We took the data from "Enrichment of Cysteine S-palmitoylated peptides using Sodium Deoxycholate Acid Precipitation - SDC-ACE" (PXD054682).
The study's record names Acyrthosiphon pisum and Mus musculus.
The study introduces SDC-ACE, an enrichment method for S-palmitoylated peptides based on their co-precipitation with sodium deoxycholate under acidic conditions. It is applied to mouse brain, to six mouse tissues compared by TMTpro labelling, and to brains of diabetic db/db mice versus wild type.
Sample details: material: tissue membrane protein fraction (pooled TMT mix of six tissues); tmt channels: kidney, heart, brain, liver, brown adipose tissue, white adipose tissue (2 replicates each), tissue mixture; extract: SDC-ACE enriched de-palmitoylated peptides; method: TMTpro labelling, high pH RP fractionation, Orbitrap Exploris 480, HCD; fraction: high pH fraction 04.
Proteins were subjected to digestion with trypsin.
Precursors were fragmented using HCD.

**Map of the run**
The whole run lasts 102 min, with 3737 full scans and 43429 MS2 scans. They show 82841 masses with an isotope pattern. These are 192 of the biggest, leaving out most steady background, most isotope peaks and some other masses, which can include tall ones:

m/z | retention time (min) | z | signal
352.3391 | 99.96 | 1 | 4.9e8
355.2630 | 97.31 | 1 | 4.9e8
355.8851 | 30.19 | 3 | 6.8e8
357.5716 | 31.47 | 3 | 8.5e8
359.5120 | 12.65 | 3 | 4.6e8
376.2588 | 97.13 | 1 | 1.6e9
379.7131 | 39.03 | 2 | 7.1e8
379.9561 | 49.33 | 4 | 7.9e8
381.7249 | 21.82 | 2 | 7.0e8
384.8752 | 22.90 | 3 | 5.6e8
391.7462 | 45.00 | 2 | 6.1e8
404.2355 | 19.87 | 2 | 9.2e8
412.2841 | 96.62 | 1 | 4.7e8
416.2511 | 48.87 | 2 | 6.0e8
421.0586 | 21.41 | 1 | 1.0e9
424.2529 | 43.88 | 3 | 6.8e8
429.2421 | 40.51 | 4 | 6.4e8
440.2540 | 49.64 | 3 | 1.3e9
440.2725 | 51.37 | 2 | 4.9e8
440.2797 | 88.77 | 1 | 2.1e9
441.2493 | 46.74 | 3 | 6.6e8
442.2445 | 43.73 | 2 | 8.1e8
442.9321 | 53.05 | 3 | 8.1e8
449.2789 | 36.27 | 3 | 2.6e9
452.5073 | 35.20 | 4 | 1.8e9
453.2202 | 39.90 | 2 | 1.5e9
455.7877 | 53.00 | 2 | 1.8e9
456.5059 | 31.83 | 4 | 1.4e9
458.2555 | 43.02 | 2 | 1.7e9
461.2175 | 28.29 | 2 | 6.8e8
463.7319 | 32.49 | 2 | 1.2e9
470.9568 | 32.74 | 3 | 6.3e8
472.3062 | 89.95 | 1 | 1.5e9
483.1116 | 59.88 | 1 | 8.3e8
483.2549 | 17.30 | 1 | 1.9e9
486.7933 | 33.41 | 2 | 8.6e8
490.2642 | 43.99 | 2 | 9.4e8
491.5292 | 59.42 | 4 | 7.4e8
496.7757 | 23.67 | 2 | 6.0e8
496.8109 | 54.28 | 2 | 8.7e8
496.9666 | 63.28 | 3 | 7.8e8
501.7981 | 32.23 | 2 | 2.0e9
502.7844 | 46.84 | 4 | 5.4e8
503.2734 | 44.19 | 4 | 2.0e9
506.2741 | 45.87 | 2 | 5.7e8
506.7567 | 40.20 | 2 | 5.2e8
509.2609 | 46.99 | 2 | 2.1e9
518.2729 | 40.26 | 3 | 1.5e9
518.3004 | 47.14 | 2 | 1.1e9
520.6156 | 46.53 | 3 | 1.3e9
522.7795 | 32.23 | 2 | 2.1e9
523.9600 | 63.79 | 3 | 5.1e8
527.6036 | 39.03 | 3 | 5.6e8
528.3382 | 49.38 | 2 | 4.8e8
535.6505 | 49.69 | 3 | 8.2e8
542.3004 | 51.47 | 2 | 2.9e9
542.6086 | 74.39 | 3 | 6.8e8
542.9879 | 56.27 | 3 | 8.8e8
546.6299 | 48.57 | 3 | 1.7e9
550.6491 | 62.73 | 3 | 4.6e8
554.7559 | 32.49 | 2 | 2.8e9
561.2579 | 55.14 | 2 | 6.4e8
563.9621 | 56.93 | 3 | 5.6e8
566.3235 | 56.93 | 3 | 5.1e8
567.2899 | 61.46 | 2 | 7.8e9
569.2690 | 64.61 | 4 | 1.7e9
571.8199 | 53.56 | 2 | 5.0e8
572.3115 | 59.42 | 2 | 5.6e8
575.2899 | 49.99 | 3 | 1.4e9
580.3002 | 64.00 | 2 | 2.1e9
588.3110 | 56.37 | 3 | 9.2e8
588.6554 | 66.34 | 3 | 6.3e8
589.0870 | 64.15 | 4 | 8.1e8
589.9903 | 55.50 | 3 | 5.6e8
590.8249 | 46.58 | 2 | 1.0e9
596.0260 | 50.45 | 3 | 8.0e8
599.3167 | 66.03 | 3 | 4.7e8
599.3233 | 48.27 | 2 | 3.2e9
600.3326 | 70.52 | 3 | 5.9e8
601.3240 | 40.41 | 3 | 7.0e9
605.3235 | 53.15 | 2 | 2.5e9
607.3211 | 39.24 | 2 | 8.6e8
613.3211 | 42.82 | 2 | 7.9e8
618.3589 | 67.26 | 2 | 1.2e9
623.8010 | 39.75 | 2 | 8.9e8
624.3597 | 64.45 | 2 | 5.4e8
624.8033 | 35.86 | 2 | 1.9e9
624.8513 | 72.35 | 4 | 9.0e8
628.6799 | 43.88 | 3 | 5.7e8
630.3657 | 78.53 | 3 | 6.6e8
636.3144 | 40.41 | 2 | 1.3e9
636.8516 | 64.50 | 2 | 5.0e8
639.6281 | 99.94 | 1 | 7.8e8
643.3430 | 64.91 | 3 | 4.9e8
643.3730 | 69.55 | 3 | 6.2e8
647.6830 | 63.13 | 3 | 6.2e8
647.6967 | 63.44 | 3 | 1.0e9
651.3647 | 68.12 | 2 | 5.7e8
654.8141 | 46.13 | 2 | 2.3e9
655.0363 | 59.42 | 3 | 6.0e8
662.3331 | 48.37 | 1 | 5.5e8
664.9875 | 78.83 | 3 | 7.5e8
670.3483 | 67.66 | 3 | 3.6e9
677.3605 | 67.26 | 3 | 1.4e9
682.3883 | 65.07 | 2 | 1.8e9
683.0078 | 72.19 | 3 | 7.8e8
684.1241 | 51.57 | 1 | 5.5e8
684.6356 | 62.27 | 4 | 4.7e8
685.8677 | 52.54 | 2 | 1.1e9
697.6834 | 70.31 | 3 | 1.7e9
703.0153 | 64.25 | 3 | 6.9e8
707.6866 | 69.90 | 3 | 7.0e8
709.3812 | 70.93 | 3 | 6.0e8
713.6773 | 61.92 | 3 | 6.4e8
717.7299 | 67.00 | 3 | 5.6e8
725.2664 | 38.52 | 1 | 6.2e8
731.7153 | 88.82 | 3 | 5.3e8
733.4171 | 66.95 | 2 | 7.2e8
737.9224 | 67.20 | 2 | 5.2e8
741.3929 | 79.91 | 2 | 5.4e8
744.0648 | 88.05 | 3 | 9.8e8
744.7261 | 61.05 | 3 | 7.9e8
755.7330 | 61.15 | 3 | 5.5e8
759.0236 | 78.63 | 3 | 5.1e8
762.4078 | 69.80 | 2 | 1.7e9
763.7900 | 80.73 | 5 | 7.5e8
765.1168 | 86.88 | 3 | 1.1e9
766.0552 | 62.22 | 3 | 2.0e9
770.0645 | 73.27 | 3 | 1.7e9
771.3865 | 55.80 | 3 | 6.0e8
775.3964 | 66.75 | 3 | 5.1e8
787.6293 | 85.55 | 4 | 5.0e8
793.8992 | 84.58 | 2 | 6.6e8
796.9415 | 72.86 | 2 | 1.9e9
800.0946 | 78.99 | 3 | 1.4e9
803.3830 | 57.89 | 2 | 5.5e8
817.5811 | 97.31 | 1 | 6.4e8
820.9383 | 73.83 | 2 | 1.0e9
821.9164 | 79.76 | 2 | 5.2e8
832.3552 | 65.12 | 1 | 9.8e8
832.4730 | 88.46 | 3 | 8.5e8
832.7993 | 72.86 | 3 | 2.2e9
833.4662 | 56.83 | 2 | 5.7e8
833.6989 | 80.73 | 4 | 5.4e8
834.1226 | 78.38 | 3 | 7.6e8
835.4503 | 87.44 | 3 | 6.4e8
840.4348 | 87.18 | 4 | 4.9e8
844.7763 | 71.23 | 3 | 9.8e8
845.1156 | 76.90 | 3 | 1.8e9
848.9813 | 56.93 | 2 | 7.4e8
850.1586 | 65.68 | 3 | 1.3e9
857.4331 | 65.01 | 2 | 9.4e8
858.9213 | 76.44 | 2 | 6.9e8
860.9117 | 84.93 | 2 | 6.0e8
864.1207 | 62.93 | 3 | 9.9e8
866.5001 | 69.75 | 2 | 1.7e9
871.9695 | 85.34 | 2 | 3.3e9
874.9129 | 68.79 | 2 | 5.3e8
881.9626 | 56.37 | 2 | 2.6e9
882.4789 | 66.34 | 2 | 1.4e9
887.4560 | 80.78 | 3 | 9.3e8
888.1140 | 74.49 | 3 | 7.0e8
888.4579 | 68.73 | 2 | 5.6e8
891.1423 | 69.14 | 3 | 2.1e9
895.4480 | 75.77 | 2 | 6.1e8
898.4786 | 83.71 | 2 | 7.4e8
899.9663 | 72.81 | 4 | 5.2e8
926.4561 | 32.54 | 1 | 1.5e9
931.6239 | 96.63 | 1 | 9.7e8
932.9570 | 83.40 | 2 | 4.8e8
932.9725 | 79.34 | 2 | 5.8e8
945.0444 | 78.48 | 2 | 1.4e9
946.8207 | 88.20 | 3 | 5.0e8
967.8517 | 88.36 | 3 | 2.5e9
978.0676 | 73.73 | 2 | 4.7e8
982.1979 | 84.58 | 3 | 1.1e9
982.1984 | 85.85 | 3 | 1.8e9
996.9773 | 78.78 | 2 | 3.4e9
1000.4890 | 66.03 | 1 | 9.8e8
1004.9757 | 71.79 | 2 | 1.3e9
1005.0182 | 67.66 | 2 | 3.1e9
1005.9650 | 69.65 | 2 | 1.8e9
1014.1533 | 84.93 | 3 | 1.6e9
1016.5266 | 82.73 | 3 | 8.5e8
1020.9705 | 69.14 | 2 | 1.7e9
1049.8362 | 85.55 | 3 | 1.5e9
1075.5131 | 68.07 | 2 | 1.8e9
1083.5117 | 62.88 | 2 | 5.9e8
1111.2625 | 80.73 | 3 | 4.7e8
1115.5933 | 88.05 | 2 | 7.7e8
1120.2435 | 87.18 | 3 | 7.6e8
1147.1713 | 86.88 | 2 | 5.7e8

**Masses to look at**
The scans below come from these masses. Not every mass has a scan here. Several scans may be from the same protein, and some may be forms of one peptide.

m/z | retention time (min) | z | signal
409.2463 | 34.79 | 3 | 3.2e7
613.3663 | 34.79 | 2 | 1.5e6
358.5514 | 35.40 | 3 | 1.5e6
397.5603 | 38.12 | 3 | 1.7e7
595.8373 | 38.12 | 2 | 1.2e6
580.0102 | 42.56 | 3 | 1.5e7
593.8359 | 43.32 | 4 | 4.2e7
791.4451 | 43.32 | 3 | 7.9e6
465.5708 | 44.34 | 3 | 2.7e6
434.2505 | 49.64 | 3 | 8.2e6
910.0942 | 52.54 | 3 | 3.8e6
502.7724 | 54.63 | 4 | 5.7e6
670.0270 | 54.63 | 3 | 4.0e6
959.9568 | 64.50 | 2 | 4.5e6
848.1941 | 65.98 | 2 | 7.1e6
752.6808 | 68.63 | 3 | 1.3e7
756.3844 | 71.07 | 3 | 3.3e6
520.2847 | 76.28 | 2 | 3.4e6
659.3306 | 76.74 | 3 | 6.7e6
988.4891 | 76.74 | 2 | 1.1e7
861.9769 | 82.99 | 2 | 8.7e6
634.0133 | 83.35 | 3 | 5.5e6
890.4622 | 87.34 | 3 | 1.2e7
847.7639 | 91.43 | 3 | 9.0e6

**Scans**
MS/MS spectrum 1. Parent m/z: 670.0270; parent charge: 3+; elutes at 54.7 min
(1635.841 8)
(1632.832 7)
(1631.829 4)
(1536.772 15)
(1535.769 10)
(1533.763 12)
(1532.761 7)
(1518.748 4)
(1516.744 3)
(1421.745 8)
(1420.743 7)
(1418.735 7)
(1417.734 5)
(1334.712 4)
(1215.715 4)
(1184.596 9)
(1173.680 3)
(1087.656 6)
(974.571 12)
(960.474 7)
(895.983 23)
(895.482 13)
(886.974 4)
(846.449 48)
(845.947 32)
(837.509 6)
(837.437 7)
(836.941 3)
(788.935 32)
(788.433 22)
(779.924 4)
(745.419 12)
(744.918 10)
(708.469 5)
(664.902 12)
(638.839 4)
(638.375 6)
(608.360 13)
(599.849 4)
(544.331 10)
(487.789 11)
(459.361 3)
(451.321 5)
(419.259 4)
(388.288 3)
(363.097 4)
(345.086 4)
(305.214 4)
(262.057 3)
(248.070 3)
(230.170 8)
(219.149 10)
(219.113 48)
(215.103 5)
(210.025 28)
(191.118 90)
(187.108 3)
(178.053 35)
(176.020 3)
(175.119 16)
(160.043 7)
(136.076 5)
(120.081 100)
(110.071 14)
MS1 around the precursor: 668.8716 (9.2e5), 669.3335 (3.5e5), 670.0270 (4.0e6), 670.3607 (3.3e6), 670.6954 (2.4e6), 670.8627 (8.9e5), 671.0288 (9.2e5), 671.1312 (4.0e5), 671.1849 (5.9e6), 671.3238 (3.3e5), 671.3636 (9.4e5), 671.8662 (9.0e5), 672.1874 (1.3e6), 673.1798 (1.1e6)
Sequences that fit: {"AFVDSC(+57.02)LQLHETK(+304.21)R": "near certain, 99%"}
Source protein: Long-chain specific acyl-CoA dehydrogenase, mitochondrial (Acadl, P51174)
Annotation: 110.071 -> immonium H, 120.081 -> immonium F, 175.119 -> y(1), 187.108 -> internal-VD-CO, 191.118 -> a(2), 215.103 -> internal-VD, 219.113 -> b(2), 248.070 -> internal-SC(+57.02), 305.214 -> cleaved tag, 345.086 -> internal-DSC(+57.02)-H2O, 363.097 -> internal-DSC(+57.02), 419.259 -> y(4)^2, 487.789 -> y(5)^2, 544.331 -> y(6)^2, 599.849 -> y(7)-NH3^2, 608.360 -> y(7)^2, 664.902 -> y(8)^2, 708.469 -> y(3), 744.918 -> y(9)^2, 745.419 -> y(9)^2 isotope, 779.924 -> y(10)-NH3^2, 788.433 -> y(10)^2, 788.935 -> y(10)^2 isotope, 836.941 -> y(11)-H2O^2, 837.437 -> y(11)-NH3^2, 837.509 -> y(4), 845.947 -> y(11)^2, 846.449 -> y(11)^2 isotope, 886.974 -> y(12)-NH3^2, 895.482 -> y(12)^2, 895.983 -> y(12)^2 isotope, 974.571 -> y(5), 1087.656 -> y(6), 1215.715 -> y(7)

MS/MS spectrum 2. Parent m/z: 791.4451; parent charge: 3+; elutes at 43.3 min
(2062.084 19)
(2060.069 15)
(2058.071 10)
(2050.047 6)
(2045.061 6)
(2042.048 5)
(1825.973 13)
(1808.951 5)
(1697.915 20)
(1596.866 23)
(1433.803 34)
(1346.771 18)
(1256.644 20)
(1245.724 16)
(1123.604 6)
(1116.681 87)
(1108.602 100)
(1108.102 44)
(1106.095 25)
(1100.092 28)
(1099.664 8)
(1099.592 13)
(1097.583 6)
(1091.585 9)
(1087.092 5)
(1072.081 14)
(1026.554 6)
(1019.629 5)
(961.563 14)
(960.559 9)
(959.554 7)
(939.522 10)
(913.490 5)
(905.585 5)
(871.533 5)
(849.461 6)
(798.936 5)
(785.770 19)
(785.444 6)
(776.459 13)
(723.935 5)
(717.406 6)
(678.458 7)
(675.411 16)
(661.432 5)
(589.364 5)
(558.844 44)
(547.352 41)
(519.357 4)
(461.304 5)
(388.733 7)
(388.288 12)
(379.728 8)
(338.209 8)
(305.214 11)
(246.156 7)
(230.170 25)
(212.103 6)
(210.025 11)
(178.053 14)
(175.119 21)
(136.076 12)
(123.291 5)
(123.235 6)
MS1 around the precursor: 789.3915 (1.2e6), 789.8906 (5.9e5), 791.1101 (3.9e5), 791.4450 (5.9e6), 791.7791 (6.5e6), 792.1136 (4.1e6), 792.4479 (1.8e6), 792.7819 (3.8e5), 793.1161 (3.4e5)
Sequences that fit: {"NK(+304.21)QTYSTEPNNLK(+304.21)AR": "near certain, 99%"}
Source protein: Large ribosomal subunit protein eL28 (Rpl28, P41105)
Annotation: 136.076 -> immonium Y, 175.119 -> y(1), 212.103 -> internal-PN, 246.156 -> y(2), 305.214 -> cleaved tag, 338.209 -> b(3)^2, 379.728 -> b(4)-H2O^2, 388.733 -> b(4)^2, 519.357 -> a(2), 547.352 -> b(2), 558.844 -> y(7)^2, 661.432 -> y(3)-NH3, 675.411 -> b(3), 678.458 -> y(3), 717.406 -> y(10)^2, 776.459 -> b(4), 785.444 -> precursor-H2O^3, 785.770 -> precursor-NH3^3, 798.936 -> y(11)^2, 849.461 -> y(12)^2, 871.533 -> internal-PNNLK(+304.21), 905.585 -> y(5), 913.490 -> y(13)^2, 939.522 -> b(5), 1019.629 -> y(6), 1026.554 -> b(6), 1099.664 -> y(7)-NH3, 1116.681 -> y(7), 1245.724 -> y(8), 1256.644 -> b(8), 1346.771 -> y(9), 1433.803 -> y(10), 1596.866 -> y(11), 1697.915 -> y(12), 1808.951 -> y(13)-NH3, 1825.973 -> y(13)

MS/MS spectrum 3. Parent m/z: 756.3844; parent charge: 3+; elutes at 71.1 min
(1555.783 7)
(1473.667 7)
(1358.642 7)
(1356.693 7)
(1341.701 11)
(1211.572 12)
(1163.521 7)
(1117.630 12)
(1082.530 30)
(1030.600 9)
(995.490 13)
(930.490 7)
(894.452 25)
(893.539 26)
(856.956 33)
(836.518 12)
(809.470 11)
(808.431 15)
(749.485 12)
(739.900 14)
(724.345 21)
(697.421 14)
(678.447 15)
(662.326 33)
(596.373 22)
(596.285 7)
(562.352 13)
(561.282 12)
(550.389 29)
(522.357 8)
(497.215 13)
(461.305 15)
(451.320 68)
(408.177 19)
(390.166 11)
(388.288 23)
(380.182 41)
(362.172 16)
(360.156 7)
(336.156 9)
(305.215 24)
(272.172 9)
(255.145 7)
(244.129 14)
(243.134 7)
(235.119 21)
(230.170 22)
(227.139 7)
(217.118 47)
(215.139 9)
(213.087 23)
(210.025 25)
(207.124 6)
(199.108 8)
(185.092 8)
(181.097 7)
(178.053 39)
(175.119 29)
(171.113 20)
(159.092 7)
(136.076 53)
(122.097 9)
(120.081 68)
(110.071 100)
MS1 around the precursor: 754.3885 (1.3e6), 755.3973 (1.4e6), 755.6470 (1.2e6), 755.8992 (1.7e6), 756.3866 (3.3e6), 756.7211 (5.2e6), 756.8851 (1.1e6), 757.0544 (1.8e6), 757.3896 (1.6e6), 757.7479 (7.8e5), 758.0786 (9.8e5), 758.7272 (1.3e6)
Sequences that fit: {"YK(+304.21)TPDFESTGLYSAMPR": "near certain, 99%"}
Source protein: Glycine amidinotransferase, mitochondrial (Gatm, Q9D964)
Annotation: 120.081 -> immonium F, 136.076 -> immonium Y, 175.119 -> y(1), 255.145 -> y(2)-NH3, 272.172 -> y(2), 305.215 -> cleaved tag, 360.156 -> internal-PDF, 561.282 -> y(5), 596.373 -> b(2), 697.421 -> b(3), 724.345 -> y(6), 894.452 -> y(8), 995.490 -> y(9), 1082.530 -> y(10), 1211.572 -> y(11), 1358.642 -> y(12), 1473.667 -> y(13)

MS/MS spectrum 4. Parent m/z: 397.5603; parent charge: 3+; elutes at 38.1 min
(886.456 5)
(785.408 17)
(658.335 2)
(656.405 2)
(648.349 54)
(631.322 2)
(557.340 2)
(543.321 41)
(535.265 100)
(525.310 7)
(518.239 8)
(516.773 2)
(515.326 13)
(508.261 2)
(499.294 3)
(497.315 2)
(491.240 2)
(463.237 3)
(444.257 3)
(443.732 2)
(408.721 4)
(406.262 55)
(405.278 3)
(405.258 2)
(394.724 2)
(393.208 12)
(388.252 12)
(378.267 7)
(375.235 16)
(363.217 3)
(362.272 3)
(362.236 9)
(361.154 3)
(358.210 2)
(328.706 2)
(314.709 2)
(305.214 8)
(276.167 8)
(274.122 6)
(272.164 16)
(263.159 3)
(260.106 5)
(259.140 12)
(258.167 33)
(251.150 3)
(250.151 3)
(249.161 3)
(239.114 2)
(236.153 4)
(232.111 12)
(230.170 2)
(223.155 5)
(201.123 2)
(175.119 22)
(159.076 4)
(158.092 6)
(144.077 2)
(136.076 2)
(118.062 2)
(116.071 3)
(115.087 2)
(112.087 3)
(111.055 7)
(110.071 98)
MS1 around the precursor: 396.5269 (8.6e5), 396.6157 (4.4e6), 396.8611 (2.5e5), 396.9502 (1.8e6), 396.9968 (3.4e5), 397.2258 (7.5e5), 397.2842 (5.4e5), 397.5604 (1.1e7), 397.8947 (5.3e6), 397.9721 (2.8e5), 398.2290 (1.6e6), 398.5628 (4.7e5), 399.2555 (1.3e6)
Sequences that fit: {"(+304.21)-THIC(+57.02)VTR": "near certain, 99%"}
Source protein: Long-chain specific acyl-CoA dehydrogenase, mitochondrial (Acadl, P51174)
Annotation: 110.071 -> immonium H, 112.087 -> immonium R-NH3, 158.092 -> y(1)-NH3, 175.119 -> y(1), 201.123 -> internal-VT, 223.155 -> internal-HI-CO, 232.111 -> internal-C(+57.02)V-CO, 251.150 -> internal-HI, 259.140 -> y(2)-NH3, 260.106 -> internal-C(+57.02)V, 263.159 -> b(2)-H2O^2, 272.164 -> b(2)^2, 274.122 -> internal-IC(+57.02), 276.167 -> y(2), 305.214 -> cleaved tag, 328.706 -> b(3)^2, 358.210 -> y(3)-NH3, 361.154 -> internal-C(+57.02)VT, 375.235 -> y(3), 378.267 -> a(1), 393.208 -> y(6)^2, 406.262 -> b(1), 408.721 -> b(4)^2, 515.326 -> a(2), 518.239 -> y(4)-NH3, 525.310 -> b(2)-H2O, 535.265 -> y(4), 543.321 -> b(2), 631.322 -> y(5)-NH3, 648.349 -> y(5), 656.405 -> b(3), 785.408 -> y(6)

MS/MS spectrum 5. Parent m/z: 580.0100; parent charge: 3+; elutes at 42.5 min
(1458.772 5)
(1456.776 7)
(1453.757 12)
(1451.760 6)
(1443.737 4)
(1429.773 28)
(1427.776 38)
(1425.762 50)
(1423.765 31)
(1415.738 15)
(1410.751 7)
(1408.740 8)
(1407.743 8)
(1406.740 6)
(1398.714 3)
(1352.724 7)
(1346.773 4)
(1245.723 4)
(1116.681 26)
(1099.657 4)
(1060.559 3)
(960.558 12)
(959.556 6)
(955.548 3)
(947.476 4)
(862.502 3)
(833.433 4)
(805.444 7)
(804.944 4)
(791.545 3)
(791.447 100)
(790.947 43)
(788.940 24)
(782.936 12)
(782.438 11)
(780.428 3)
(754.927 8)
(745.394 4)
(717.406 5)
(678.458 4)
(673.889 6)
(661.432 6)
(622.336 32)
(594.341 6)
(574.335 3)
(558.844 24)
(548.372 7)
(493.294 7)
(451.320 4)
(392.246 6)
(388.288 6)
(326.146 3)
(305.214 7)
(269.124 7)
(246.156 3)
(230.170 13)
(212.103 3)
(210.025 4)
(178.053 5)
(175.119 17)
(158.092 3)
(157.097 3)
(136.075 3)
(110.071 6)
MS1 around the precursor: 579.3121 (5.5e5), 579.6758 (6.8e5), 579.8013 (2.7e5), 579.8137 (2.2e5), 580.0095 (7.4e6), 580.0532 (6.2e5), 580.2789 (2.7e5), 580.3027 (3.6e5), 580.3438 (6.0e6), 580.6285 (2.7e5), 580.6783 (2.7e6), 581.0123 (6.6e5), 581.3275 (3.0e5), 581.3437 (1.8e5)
Relative to scan 2, the neutral mass is about 634.31 Da lighter. Shared peaks include scan 2's y(1), y(2), y(3), y(7), y(7)^2, y(8) and y(9). Shifted by that mass: that scan's b(6) to 392.246 (b(1) here), b(8) to 622.336 (b(3) here).
Sequences that fit: {"(+304.21)-STEPNNLK(+304.21)AR": "near certain, 99%"}
Source protein: Large ribosomal subunit protein eL28 (Rpl28, P41105)
Annotation: 158.092 -> y(1)-NH3, 175.119 -> y(1), 246.156 -> y(2), 305.214 -> cleaved tag, 326.146 -> internal-PNN, 392.246 -> b(1), 493.294 -> b(2), 558.844 -> y(7)^2, 574.335 -> precursor-NH3^3, 594.341 -> a(3), 622.336 -> b(3), 661.432 -> y(3)-NH3, 673.889 -> y(9)^2, 678.458 -> y(3), 791.545 -> y(4), 833.433 -> b(5), 947.476 -> b(6), 1060.559 -> b(7), 1099.657 -> y(7)-NH3, 1116.681 -> y(7), 1245.723 -> y(8), 1346.773 -> y(9)

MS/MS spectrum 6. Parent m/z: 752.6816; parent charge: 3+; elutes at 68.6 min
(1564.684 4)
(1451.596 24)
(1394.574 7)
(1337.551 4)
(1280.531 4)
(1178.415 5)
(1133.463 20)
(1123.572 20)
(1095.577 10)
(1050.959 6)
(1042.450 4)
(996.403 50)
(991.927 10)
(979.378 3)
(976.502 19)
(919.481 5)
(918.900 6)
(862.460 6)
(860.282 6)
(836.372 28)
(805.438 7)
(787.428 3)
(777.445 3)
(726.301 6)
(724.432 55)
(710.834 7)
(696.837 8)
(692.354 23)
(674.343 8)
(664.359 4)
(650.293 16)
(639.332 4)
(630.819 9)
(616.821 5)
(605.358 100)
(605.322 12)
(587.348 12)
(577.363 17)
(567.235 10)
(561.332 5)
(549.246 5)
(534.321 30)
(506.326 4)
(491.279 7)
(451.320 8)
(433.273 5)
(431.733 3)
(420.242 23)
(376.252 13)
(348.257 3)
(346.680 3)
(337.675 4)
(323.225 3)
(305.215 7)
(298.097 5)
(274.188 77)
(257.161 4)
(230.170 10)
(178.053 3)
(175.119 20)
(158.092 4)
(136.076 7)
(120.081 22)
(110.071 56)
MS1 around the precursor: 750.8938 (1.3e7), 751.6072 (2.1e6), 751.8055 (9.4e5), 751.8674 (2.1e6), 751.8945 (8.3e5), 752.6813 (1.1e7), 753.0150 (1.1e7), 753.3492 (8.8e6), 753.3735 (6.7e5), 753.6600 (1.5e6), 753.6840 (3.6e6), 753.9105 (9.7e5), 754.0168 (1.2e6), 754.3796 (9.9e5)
Sequences that fit: {"(+304.21)-N(+0.98)ANSLGGGFHC(+57.02)WTC(+57.02)DVR": "near certain, 99%"}
Source protein: Glycine amidinotransferase, mitochondrial (Gatm, Q9D964)
Annotation: 110.071 -> immonium H, 120.081 -> immonium F, 158.092 -> y(1)-NH3, 175.119 -> y(1), 257.161 -> y(2)-NH3, 274.188 -> y(2), 298.097 -> internal-HC(+57.02), 305.215 -> cleaved tag, 420.242 -> b(1), 491.279 -> b(2), 549.246 -> y(4), 567.235 -> y(8)^2, 605.322 -> b(3), 630.819 -> b(10)^2, 650.293 -> y(5), 664.359 -> a(4), 674.343 -> b(4)-H2O, 692.354 -> b(4), 710.834 -> b(11)^2, 726.301 -> y(12)^2, 777.445 -> a(5), 787.428 -> b(5)-H2O, 805.438 -> b(5), 836.372 -> y(6), 862.460 -> b(6), 918.900 -> y(16)^2, 919.481 -> b(7), 976.502 -> b(8), 979.378 -> y(7)-NH3, 991.927 -> b(15)^2, 996.403 -> y(7), 1095.577 -> a(9), 1123.572 -> b(9), 1133.463 -> y(8), 1280.531 -> y(9), 1337.551 -> y(10), 1394.574 -> y(11), 1451.596 -> y(12), 1564.684 -> y(13)

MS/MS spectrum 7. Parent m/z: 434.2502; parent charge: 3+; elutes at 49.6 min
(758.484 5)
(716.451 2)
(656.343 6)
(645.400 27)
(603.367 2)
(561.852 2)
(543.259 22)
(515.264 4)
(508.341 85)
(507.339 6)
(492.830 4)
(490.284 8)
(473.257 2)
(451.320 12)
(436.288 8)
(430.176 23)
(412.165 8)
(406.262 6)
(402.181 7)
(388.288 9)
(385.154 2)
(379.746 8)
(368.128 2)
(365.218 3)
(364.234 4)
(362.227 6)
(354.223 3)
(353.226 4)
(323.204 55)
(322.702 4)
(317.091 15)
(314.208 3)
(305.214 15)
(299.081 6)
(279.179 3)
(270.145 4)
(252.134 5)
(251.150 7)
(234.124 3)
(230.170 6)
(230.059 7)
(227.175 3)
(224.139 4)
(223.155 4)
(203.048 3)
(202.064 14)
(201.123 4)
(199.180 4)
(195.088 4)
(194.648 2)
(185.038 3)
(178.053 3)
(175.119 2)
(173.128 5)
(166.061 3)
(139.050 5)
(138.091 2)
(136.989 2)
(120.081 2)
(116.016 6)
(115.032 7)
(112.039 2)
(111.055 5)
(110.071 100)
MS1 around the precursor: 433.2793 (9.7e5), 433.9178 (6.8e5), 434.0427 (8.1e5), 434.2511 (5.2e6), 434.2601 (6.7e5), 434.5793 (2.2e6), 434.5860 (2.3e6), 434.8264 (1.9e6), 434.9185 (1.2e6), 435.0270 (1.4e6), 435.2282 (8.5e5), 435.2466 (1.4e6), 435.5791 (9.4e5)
Sequences that fit: {"(+42.01)-MAQGLLHGK(+304.21)": "near certain, 98%"}
Source protein: Isoform 3 of Exportin-6 (Xpo6, Q924Z6-3)
Annotation: 110.071 -> immonium H, 195.088 -> internal-HG, 199.180 -> internal-LL-CO, 223.155 -> internal-LH-CO, 227.175 -> internal-LL, 251.150 -> internal-LH, 305.214 -> cleaved tag, 323.204 -> y(3)^2, 364.234 -> internal-LLH, 379.746 -> y(4)^2, 402.181 -> a(4), 412.165 -> b(4)-H2O, 430.176 -> b(4), 436.288 -> y(5)^2, 451.320 -> y(1), 508.341 -> y(2), 515.264 -> a(5), 543.259 -> b(5), 645.400 -> y(3), 656.343 -> b(6), 758.484 -> y(4)

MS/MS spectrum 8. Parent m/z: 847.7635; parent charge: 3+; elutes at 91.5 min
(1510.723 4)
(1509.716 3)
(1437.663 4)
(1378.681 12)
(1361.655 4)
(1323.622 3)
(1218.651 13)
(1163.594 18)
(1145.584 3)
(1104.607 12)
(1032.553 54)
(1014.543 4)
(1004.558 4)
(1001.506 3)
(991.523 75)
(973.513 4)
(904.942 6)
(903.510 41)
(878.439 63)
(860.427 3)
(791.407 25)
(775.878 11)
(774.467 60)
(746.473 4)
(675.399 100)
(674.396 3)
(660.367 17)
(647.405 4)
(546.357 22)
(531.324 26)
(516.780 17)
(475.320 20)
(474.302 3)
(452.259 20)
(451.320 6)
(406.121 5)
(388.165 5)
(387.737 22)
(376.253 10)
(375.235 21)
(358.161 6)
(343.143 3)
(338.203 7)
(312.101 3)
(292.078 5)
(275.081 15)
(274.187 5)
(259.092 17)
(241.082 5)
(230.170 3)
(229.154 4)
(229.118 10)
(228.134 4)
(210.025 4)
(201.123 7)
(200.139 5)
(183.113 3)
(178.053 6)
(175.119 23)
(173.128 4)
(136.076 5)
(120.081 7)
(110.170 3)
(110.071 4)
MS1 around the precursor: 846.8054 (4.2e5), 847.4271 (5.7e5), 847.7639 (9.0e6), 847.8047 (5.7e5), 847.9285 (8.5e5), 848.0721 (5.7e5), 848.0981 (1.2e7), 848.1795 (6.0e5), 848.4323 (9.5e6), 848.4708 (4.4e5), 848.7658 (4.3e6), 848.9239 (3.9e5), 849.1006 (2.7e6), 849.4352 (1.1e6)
Sequences that fit: {"(+304.21)-AVAEVEEMC(+57.02)NILSMEGVTVR": "near certain, 99%"}
Source protein: Glycine amidinotransferase, mitochondrial (Gatm, Q9D964)
Annotation: 173.128 -> internal-LS-CO, 175.119 -> y(1), 183.113 -> internal-LS-H2O, 200.139 -> internal-NI-CO, 201.123 -> internal-LS, 228.134 -> internal-NI, 229.118 -> internal-EV, 241.082 -> internal-EE-H2O, 259.092 -> internal-EE, 274.187 -> y(2), 275.081 -> internal-C(+57.02)N, 292.078 -> internal-MC(+57.02), 358.161 -> internal-EVE, 375.235 -> y(3), 376.253 -> b(1), 388.165 -> internal-C(+57.02)NI, 406.121 -> internal-MC(+57.02)N, 474.302 -> y(4), 475.320 -> b(2), 531.324 -> y(5), 546.357 -> b(3), 647.405 -> a(4), 660.367 -> y(6), 675.399 -> b(4), 746.473 -> a(5), 774.467 -> b(5), 791.407 -> y(7), 860.427 -> y(8)-H2O, 878.439 -> y(8), 903.510 -> b(6), 973.513 -> y(9)-H2O, 991.523 -> y(9), 1004.558 -> a(7), 1014.543 -> b(7)-H2O, 1032.553 -> b(7), 1104.607 -> y(10), 1145.584 -> b(8)-H2O, 1163.594 -> b(8), 1218.651 -> y(11), 1323.622 -> b(9), 1361.655 -> y(12)-NH3, 1378.681 -> y(12), 1437.663 -> b(10), 1509.716 -> y(13), 1510.723 -> y(13) isotope

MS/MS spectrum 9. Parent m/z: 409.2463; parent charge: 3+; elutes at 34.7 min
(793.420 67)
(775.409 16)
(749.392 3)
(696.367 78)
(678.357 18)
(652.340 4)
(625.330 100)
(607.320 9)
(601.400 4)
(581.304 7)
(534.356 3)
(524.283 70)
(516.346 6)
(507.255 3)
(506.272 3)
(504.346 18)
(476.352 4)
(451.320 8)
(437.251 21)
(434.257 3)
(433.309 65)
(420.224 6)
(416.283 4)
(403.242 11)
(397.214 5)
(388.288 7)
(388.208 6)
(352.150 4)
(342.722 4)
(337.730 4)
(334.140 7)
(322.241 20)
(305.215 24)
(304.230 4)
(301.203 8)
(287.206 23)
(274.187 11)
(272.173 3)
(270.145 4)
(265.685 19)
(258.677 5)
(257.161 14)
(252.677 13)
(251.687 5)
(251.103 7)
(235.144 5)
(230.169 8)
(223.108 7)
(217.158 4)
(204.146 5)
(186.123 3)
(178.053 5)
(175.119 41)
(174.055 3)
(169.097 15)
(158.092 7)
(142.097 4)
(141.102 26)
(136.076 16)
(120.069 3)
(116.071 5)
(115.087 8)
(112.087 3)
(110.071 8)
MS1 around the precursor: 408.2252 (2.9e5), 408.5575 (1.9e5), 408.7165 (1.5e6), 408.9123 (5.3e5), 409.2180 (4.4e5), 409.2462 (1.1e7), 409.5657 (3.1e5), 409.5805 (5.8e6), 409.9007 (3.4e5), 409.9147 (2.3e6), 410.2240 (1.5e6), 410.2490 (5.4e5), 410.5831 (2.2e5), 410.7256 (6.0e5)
Sequences that fit: {"(+304.21)-KPATSYVR": "near certain, 98%"}
Source protein: Large ribosomal subunit protein eL28 (Rpl28, P41105)
Annotation: 112.087 -> immonium R-NH3, 136.076 -> immonium Y, 141.102 -> internal-PA-CO, 158.092 -> y(1)-NH3, 169.097 -> internal-PA, 175.119 -> y(1), 217.158 -> b(1)^2, 223.108 -> internal-SY-CO, 251.103 -> internal-SY, 257.161 -> y(2)-NH3, 265.685 -> b(2)^2, 270.145 -> internal-PAT, 274.187 -> y(2), 301.203 -> b(3)^2, 305.215 -> cleaved tag, 334.140 -> internal-TSY-H2O, 342.722 -> b(4)-H2O^2, 352.150 -> internal-TSY, 388.208 -> y(7)-H2O^2, 397.214 -> y(7)^2, 403.242 -> precursor-H2O^3, 420.224 -> y(3)-NH3, 433.309 -> b(1), 437.251 -> y(3), 506.272 -> y(4)-H2O, 507.255 -> y(4)-NH3, 524.283 -> y(4), 601.400 -> b(3), 607.320 -> y(5)-H2O, 625.330 -> y(5), 678.357 -> y(6)-H2O, 696.367 -> y(6), 775.409 -> y(7)-H2O, 793.420 -> y(7)

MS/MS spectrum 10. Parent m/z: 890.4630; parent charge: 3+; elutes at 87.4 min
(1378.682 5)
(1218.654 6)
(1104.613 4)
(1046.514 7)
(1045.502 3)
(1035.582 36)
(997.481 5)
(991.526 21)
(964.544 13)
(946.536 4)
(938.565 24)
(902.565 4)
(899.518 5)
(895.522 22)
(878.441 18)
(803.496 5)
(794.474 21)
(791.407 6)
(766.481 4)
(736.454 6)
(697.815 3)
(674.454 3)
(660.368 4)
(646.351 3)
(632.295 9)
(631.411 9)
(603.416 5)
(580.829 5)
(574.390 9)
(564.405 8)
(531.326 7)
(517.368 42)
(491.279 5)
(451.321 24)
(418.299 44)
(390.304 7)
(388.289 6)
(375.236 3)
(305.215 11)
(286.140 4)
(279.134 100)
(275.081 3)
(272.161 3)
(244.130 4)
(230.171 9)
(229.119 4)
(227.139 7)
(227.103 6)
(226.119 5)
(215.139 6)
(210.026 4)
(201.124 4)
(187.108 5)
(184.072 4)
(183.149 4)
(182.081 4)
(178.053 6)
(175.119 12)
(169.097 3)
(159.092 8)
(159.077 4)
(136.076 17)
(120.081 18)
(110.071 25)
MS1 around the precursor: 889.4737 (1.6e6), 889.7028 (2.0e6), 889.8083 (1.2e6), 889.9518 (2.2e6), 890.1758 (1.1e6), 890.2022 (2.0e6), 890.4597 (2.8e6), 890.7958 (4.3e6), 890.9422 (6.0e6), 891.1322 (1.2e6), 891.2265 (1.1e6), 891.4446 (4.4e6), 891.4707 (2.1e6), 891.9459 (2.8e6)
Compared with scan 8, the neutral mass is about 128.10 Da heavier. Shared peaks include scan 8's y(5), y(6), y(7), y(8), y(9), y(10), y(11) and y(12). Moved by the same mass: that scan's b(2) to 603.416 (b(3) here), b(3) to 674.454 (b(4) here), b(4) to 803.496 (b(5) here), b(5) to 902.565 (b(6) here).
Sequences that fit: {"(+304.21)-KAVAEVEEMC(+57.02)NILSMEGVTVR": "very likely, 90%", "K(+304.21)AVAEVEEMC(+57.02)NILSMEGVTVR": "long shot, 10%"}
Source protein: Glycine amidinotransferase, mitochondrial (Gatm, Q9D964)
Annotation (first sequence): 175.119 -> y(1), 305.215 -> cleaved tag, 375.236 -> y(3), 531.326 -> y(5), 580.829 -> b(8)^2, 603.416 -> b(3), 646.351 -> b(9)^2, 660.368 -> y(6), 674.454 -> b(4), 791.407 -> y(7), 803.496 -> b(5), 878.441 -> y(8), 902.565 -> b(6), 991.526 -> y(9), 1104.613 -> y(10), 1218.654 -> y(11), 1378.682 -> y(12)

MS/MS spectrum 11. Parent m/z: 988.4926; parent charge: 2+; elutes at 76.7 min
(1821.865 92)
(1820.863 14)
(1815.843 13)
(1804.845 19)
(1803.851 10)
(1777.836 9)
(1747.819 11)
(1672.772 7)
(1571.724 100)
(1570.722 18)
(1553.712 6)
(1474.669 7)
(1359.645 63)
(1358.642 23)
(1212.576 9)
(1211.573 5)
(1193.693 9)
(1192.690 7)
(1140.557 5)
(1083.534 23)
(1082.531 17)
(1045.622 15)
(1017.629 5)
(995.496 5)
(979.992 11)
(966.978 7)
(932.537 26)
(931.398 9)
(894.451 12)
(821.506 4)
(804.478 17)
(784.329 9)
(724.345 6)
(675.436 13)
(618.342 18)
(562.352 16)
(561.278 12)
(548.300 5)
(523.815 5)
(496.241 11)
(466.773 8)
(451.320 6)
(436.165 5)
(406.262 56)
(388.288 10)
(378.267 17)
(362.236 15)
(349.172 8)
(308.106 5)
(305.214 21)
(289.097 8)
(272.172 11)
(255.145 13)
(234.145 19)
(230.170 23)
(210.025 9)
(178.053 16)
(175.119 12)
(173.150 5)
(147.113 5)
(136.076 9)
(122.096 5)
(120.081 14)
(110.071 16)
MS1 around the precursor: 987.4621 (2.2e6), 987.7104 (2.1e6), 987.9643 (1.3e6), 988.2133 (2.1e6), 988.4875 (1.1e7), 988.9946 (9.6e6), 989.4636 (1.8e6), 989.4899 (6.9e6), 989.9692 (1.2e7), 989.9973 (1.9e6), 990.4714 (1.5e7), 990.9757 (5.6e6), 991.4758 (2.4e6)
Compared with scan 3, this peptide measures about 291.16 Da lighter. Recurring here: that scan's y(1), y(2), y(5), y(6), y(9), y(11) and y(12). Shifted by that mass: scan 3's b(3) to 406.262 (b(1) here).
Sequences that fit: {"(+304.21)-TPDFESTGLYSAMPR": "near certain, 99%"}
Source protein: Glycine amidinotransferase, mitochondrial (Gatm, Q9D964)
Annotation: 120.081 -> immonium F, 136.076 -> immonium Y, 175.119 -> y(1), 255.145 -> y(2)-NH3, 272.172 -> y(2), 305.214 -> cleaved tag, 378.267 -> a(1), 406.262 -> b(1), 561.278 -> y(5), 618.342 -> b(3), 724.345 -> y(6), 894.451 -> b(5), 995.496 -> y(9), 1082.531 -> b(7), 1083.534 -> b(7) isotope, 1211.573 -> y(11), 1358.642 -> y(12), 1570.722 -> y(14)

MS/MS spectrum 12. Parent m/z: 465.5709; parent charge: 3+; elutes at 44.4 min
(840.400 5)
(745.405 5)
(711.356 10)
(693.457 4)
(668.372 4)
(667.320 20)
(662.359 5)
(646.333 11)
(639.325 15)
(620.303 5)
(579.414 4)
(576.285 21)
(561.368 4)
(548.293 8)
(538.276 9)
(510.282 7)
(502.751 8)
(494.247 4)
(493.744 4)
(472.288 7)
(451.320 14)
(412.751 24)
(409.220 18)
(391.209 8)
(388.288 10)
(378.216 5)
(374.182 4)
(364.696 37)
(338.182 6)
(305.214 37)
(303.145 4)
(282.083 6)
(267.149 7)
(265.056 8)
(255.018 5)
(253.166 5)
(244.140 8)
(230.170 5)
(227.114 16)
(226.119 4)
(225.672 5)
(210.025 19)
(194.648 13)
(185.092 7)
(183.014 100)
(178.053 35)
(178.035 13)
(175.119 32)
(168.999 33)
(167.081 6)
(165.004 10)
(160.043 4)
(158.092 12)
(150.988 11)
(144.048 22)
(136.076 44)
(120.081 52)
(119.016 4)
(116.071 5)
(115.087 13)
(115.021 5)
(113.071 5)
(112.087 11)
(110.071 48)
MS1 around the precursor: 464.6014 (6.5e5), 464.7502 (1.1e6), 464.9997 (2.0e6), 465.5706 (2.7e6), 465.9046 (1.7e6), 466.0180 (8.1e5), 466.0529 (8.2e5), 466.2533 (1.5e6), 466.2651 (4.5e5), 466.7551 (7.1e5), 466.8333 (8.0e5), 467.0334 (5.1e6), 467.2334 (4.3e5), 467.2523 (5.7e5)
Sequences that fit: {"SRFFEYRAYR": "near certain, 99%"}
Source protein: Glycine amidinotransferase, mitochondrial (Gatm, Q9D964)
Annotation: 112.087 -> immonium R-NH3, 120.081 -> immonium F, 136.076 -> immonium Y, 158.092 -> y(1)-NH3, 175.119 -> y(1), 227.114 -> b(2)-NH3, 244.140 -> b(2), 338.182 -> y(2), 364.696 -> y(5)^2, 374.182 -> b(3)-NH3, 391.209 -> b(3), 409.220 -> y(3), 493.744 -> b(7)^2, 494.247 -> b(7)^2 isotope, 502.751 -> y(7)^2, 510.282 -> a(4), 538.276 -> b(4), 548.293 -> y(4)-NH3, 576.285 -> y(8)^2, 639.325 -> a(5), 667.320 -> b(5), 711.356 -> y(5)-NH3, 840.400 -> y(6)-NH3

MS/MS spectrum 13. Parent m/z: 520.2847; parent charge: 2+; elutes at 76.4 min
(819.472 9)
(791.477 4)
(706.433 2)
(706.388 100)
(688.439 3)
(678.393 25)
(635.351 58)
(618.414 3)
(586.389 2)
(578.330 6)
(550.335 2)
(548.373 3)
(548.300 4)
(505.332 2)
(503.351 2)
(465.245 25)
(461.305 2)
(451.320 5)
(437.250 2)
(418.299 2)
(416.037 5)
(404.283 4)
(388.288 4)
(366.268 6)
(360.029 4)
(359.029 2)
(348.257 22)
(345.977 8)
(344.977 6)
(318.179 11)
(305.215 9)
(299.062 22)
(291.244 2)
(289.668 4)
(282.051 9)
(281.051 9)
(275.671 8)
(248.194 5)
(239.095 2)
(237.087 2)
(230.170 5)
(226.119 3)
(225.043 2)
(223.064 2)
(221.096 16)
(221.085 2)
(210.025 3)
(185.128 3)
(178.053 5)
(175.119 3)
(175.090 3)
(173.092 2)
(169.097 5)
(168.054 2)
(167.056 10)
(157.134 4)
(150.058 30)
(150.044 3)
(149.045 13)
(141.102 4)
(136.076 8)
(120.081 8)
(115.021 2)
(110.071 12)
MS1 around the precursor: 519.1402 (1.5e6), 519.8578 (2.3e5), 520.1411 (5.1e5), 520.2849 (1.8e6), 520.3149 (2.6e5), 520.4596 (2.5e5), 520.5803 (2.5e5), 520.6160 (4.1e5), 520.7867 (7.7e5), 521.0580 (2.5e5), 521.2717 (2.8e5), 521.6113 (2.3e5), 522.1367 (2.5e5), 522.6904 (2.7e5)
Sequences that fit: {"(+304.21)-C(+57.02)IGAIAM": "near certain, 98%"}
Source protein: Long-chain specific acyl-CoA dehydrogenase, mitochondrial (Acadl, P51174)
Annotation: 150.058 -> y(1), 157.134 -> internal-AI-CO, 185.128 -> internal-AI, 221.096 -> y(2), 305.215 -> cleaved tag, 437.250 -> a(1), 465.245 -> b(1), 550.335 -> a(2), 578.330 -> b(2), 635.351 -> b(3), 678.393 -> a(4), 706.388 -> b(4), 791.477 -> a(5), 819.472 -> b(5)

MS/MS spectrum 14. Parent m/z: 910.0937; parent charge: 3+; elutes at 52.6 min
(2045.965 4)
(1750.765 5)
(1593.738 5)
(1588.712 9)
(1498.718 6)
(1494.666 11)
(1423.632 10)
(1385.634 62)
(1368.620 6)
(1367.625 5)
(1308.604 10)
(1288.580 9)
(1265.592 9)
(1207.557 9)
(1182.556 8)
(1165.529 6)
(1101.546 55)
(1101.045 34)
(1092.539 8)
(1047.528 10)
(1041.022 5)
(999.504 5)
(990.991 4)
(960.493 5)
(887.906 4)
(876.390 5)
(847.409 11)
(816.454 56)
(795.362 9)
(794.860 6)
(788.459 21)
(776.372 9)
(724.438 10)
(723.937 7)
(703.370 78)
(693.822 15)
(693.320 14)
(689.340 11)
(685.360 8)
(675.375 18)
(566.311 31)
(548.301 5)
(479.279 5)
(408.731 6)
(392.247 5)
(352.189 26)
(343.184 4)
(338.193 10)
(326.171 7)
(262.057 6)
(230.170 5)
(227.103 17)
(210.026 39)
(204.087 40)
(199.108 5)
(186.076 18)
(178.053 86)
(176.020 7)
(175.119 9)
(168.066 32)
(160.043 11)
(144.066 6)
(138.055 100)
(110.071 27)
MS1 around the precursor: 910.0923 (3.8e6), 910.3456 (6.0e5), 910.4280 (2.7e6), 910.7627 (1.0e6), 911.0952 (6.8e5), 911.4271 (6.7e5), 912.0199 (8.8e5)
Sequences that fit: {"(+304.21)-SSSHLPPSSYFN(+730.26)ASGR": "very likely, 90%"}
Source protein: Tripeptidyl-peptidase 1 (Tpp1, O89023)
Annotation: 110.071 -> immonium H, 138.055 -> HexNAc fragment oxonium, 144.066 -> HexNAc fragment oxonium, 168.066 -> HexNAc-2H2O oxonium, 175.119 -> y(1), 186.076 -> HexNAc-H2O oxonium, 204.087 -> HexNAc oxonium, 343.184 -> b(4)-H2O^2, 352.189 -> b(4)^2, 392.247 -> b(1), 408.731 -> b(5)^2, 479.279 -> b(2), 548.301 -> b(3)-H2O, 566.311 -> b(3), 675.375 -> a(4), 685.360 -> b(4)-H2O, 703.370 -> b(4), 788.459 -> a(5), 816.454 -> b(5), 999.504 -> Y0^2, 1101.045 -> Y1^2, 1101.546 -> Y1^2 isotope, 1165.529 -> y(11)-NH3, 1182.556 -> y(11)

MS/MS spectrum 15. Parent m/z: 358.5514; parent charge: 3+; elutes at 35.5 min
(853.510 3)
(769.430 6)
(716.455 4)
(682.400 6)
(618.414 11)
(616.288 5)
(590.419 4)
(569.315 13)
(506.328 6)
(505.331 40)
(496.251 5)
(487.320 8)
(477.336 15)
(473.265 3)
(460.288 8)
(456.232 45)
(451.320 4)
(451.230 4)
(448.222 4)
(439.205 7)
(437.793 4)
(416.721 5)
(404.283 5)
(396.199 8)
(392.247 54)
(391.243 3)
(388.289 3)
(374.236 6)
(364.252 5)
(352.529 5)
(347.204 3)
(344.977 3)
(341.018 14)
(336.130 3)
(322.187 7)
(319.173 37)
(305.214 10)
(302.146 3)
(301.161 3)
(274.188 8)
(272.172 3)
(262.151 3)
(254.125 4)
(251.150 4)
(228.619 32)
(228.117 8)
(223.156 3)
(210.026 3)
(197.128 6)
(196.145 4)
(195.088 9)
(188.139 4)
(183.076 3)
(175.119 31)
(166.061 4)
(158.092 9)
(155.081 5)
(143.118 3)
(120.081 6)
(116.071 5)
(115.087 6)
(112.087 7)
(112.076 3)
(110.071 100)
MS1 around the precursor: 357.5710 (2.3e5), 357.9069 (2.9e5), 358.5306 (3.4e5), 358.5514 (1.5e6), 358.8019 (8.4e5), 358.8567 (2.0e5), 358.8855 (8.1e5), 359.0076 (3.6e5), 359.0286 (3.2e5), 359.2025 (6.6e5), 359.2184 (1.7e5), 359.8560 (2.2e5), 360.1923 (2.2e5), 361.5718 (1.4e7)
Sequences that fit: {"(+304.21)-SIIHGSR": "near certain, 99%"}
Source protein: Dipeptidyl peptidase 9 (Dpp9, Q8BVG4)
Annotation: 110.071 -> immonium H, 112.087 -> immonium R-NH3, 158.092 -> y(1)-NH3, 175.119 -> y(1), 195.088 -> internal-HG, 223.156 -> internal-IH-CO, 228.619 -> y(4)^2, 251.150 -> internal-IH, 262.151 -> y(2), 301.161 -> y(3)-H2O, 302.146 -> y(3)-NH3, 305.214 -> cleaved tag, 319.173 -> y(3), 364.252 -> a(1), 392.247 -> b(1), 439.205 -> y(4)-NH3, 456.232 -> y(4), 477.336 -> a(2), 487.320 -> b(2)-H2O, 505.331 -> b(2), 569.315 -> y(5), 590.419 -> a(3), 618.414 -> b(3), 682.400 -> y(6)

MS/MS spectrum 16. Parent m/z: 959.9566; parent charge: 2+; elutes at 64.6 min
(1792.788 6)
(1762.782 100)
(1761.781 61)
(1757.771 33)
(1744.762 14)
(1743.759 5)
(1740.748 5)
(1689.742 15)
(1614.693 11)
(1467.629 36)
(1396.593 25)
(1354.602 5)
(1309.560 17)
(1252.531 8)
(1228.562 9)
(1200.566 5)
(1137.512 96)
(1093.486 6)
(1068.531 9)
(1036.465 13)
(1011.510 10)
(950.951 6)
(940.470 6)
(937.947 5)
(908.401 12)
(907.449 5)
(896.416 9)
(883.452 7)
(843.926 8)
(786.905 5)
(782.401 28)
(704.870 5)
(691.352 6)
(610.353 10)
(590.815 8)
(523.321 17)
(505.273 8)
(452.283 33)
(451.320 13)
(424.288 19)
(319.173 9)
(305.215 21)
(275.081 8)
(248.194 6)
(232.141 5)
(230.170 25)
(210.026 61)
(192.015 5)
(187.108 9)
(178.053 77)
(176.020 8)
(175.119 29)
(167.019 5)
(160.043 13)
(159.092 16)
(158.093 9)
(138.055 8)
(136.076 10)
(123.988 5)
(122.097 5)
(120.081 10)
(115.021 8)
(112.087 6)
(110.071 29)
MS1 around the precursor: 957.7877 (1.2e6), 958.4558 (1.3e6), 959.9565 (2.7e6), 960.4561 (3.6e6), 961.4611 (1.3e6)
Sequences that fit: {"(+304.21)-FASGDTGAGC(+57.02)WSVSGR": "near certain, 99%"}
Source protein: Tripeptidyl-peptidase 1 (Tpp1, O89023)
Annotation: 112.087 -> immonium R-NH3, 120.081 -> immonium F, 158.093 -> y(1)-NH3, 159.092 -> immonium W, 175.119 -> y(1), 187.108 -> internal-SV, 232.141 -> y(2), 305.215 -> cleaved tag, 319.173 -> y(3), 424.288 -> a(1), 452.283 -> b(1), 505.273 -> y(5), 523.321 -> b(2), 610.353 -> b(3), 691.352 -> y(6), 782.401 -> b(5), 883.452 -> b(6), 908.401 -> y(8), 940.470 -> b(7), 950.951 -> precursor-H2O^2, 1011.510 -> b(8), 1036.465 -> y(10), 1068.531 -> b(9), 1137.512 -> y(11), 1200.566 -> a(10), 1228.562 -> b(10), 1252.531 -> y(12), 1309.560 -> y(13), 1396.593 -> y(14), 1467.629 -> y(15)

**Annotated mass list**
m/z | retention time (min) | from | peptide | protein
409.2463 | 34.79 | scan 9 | (+304.21)-KPATSYVR | Rpl28
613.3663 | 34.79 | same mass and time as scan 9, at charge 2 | (+304.21)-KPATSYVR | Rpl28
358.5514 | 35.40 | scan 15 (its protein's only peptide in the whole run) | (+304.21)-SIIHGSR | Dpp9 (rests on one peptide)
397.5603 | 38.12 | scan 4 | (+304.21)-THIC(+57.02)VTR | Acadl
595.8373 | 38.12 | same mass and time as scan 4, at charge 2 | (+304.21)-THIC(+57.02)VTR | Acadl
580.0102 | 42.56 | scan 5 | (+304.21)-STEPNNLK(+304.21)AR | Rpl28
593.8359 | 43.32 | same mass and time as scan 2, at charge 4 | NK(+304.21)QTYSTEPNNLK(+304.21)AR | Rpl28
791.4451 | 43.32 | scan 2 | NK(+304.21)QTYSTEPNNLK(+304.21)AR | Rpl28
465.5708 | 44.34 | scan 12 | SRFFEYRAYR | Gatm
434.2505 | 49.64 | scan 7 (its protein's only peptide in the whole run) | (+42.01)-MAQGLLHGK(+304.21) | Xpo6 (rests on one peptide)
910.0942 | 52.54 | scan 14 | (+304.21)-SSSHLPPSSYFN(+730.26)ASGR | Tpp1
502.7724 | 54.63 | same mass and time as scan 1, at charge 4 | AFVDSC(+57.02)LQLHETK(+304.21)R | Acadl
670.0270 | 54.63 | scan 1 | AFVDSC(+57.02)LQLHETK(+304.21)R | Acadl
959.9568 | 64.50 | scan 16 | (+304.21)-FASGDTGAGC(+57.02)WSVSGR | Tpp1
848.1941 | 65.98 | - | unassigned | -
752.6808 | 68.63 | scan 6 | (+304.21)-N(+0.98)ANSLGGGFHC(+57.02)WTC(+57.02)DVR | Gatm
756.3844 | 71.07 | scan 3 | YK(+304.21)TPDFESTGLYSAMPR | Gatm
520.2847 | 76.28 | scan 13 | (+304.21)-C(+57.02)IGAIAM | Acadl
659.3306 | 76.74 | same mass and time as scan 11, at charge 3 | (+304.21)-TPDFESTGLYSAMPR | Gatm
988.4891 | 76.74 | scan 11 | (+304.21)-TPDFESTGLYSAMPR | Gatm
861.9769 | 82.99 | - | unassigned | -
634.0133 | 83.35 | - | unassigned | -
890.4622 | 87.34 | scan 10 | (+304.21)-KAVAEVEEMC(+57.02)NILSMEGVTVR (site uncertain) | Gatm
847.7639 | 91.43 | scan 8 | (+304.21)-AVAEVEEMC(+57.02)NILSMEGVTVR | Gatm

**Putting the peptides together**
- Scans 1, 4 and 13: 3 peptides of Long-chain specific acyl-CoA dehydrogenase, mitochondrial (Acadl, P51174). These scans cover residues 166-172 and 339-359 of its 430 residues.
- Scans 2, 5 and 9: 3 peptides of Large ribosomal subunit protein eL28 (Rpl28, P41105). These scans cover residues 21-35 and 72-79 of its 137 residues.
- Scans 3, 6, 8, 10, 11 and 12: 6 peptides of Glycine amidinotransferase, mitochondrial (Gatm, Q9D964). These scans cover residues 122-142, 153-169, 188-197 and 397-413 of its 423 residues.
- Scans 14 and 16: 2 peptides of Tripeptidyl-peptidase 1 (Tpp1, O89023). These scans cover residues 355-370 and 431-446 of its 562 residues.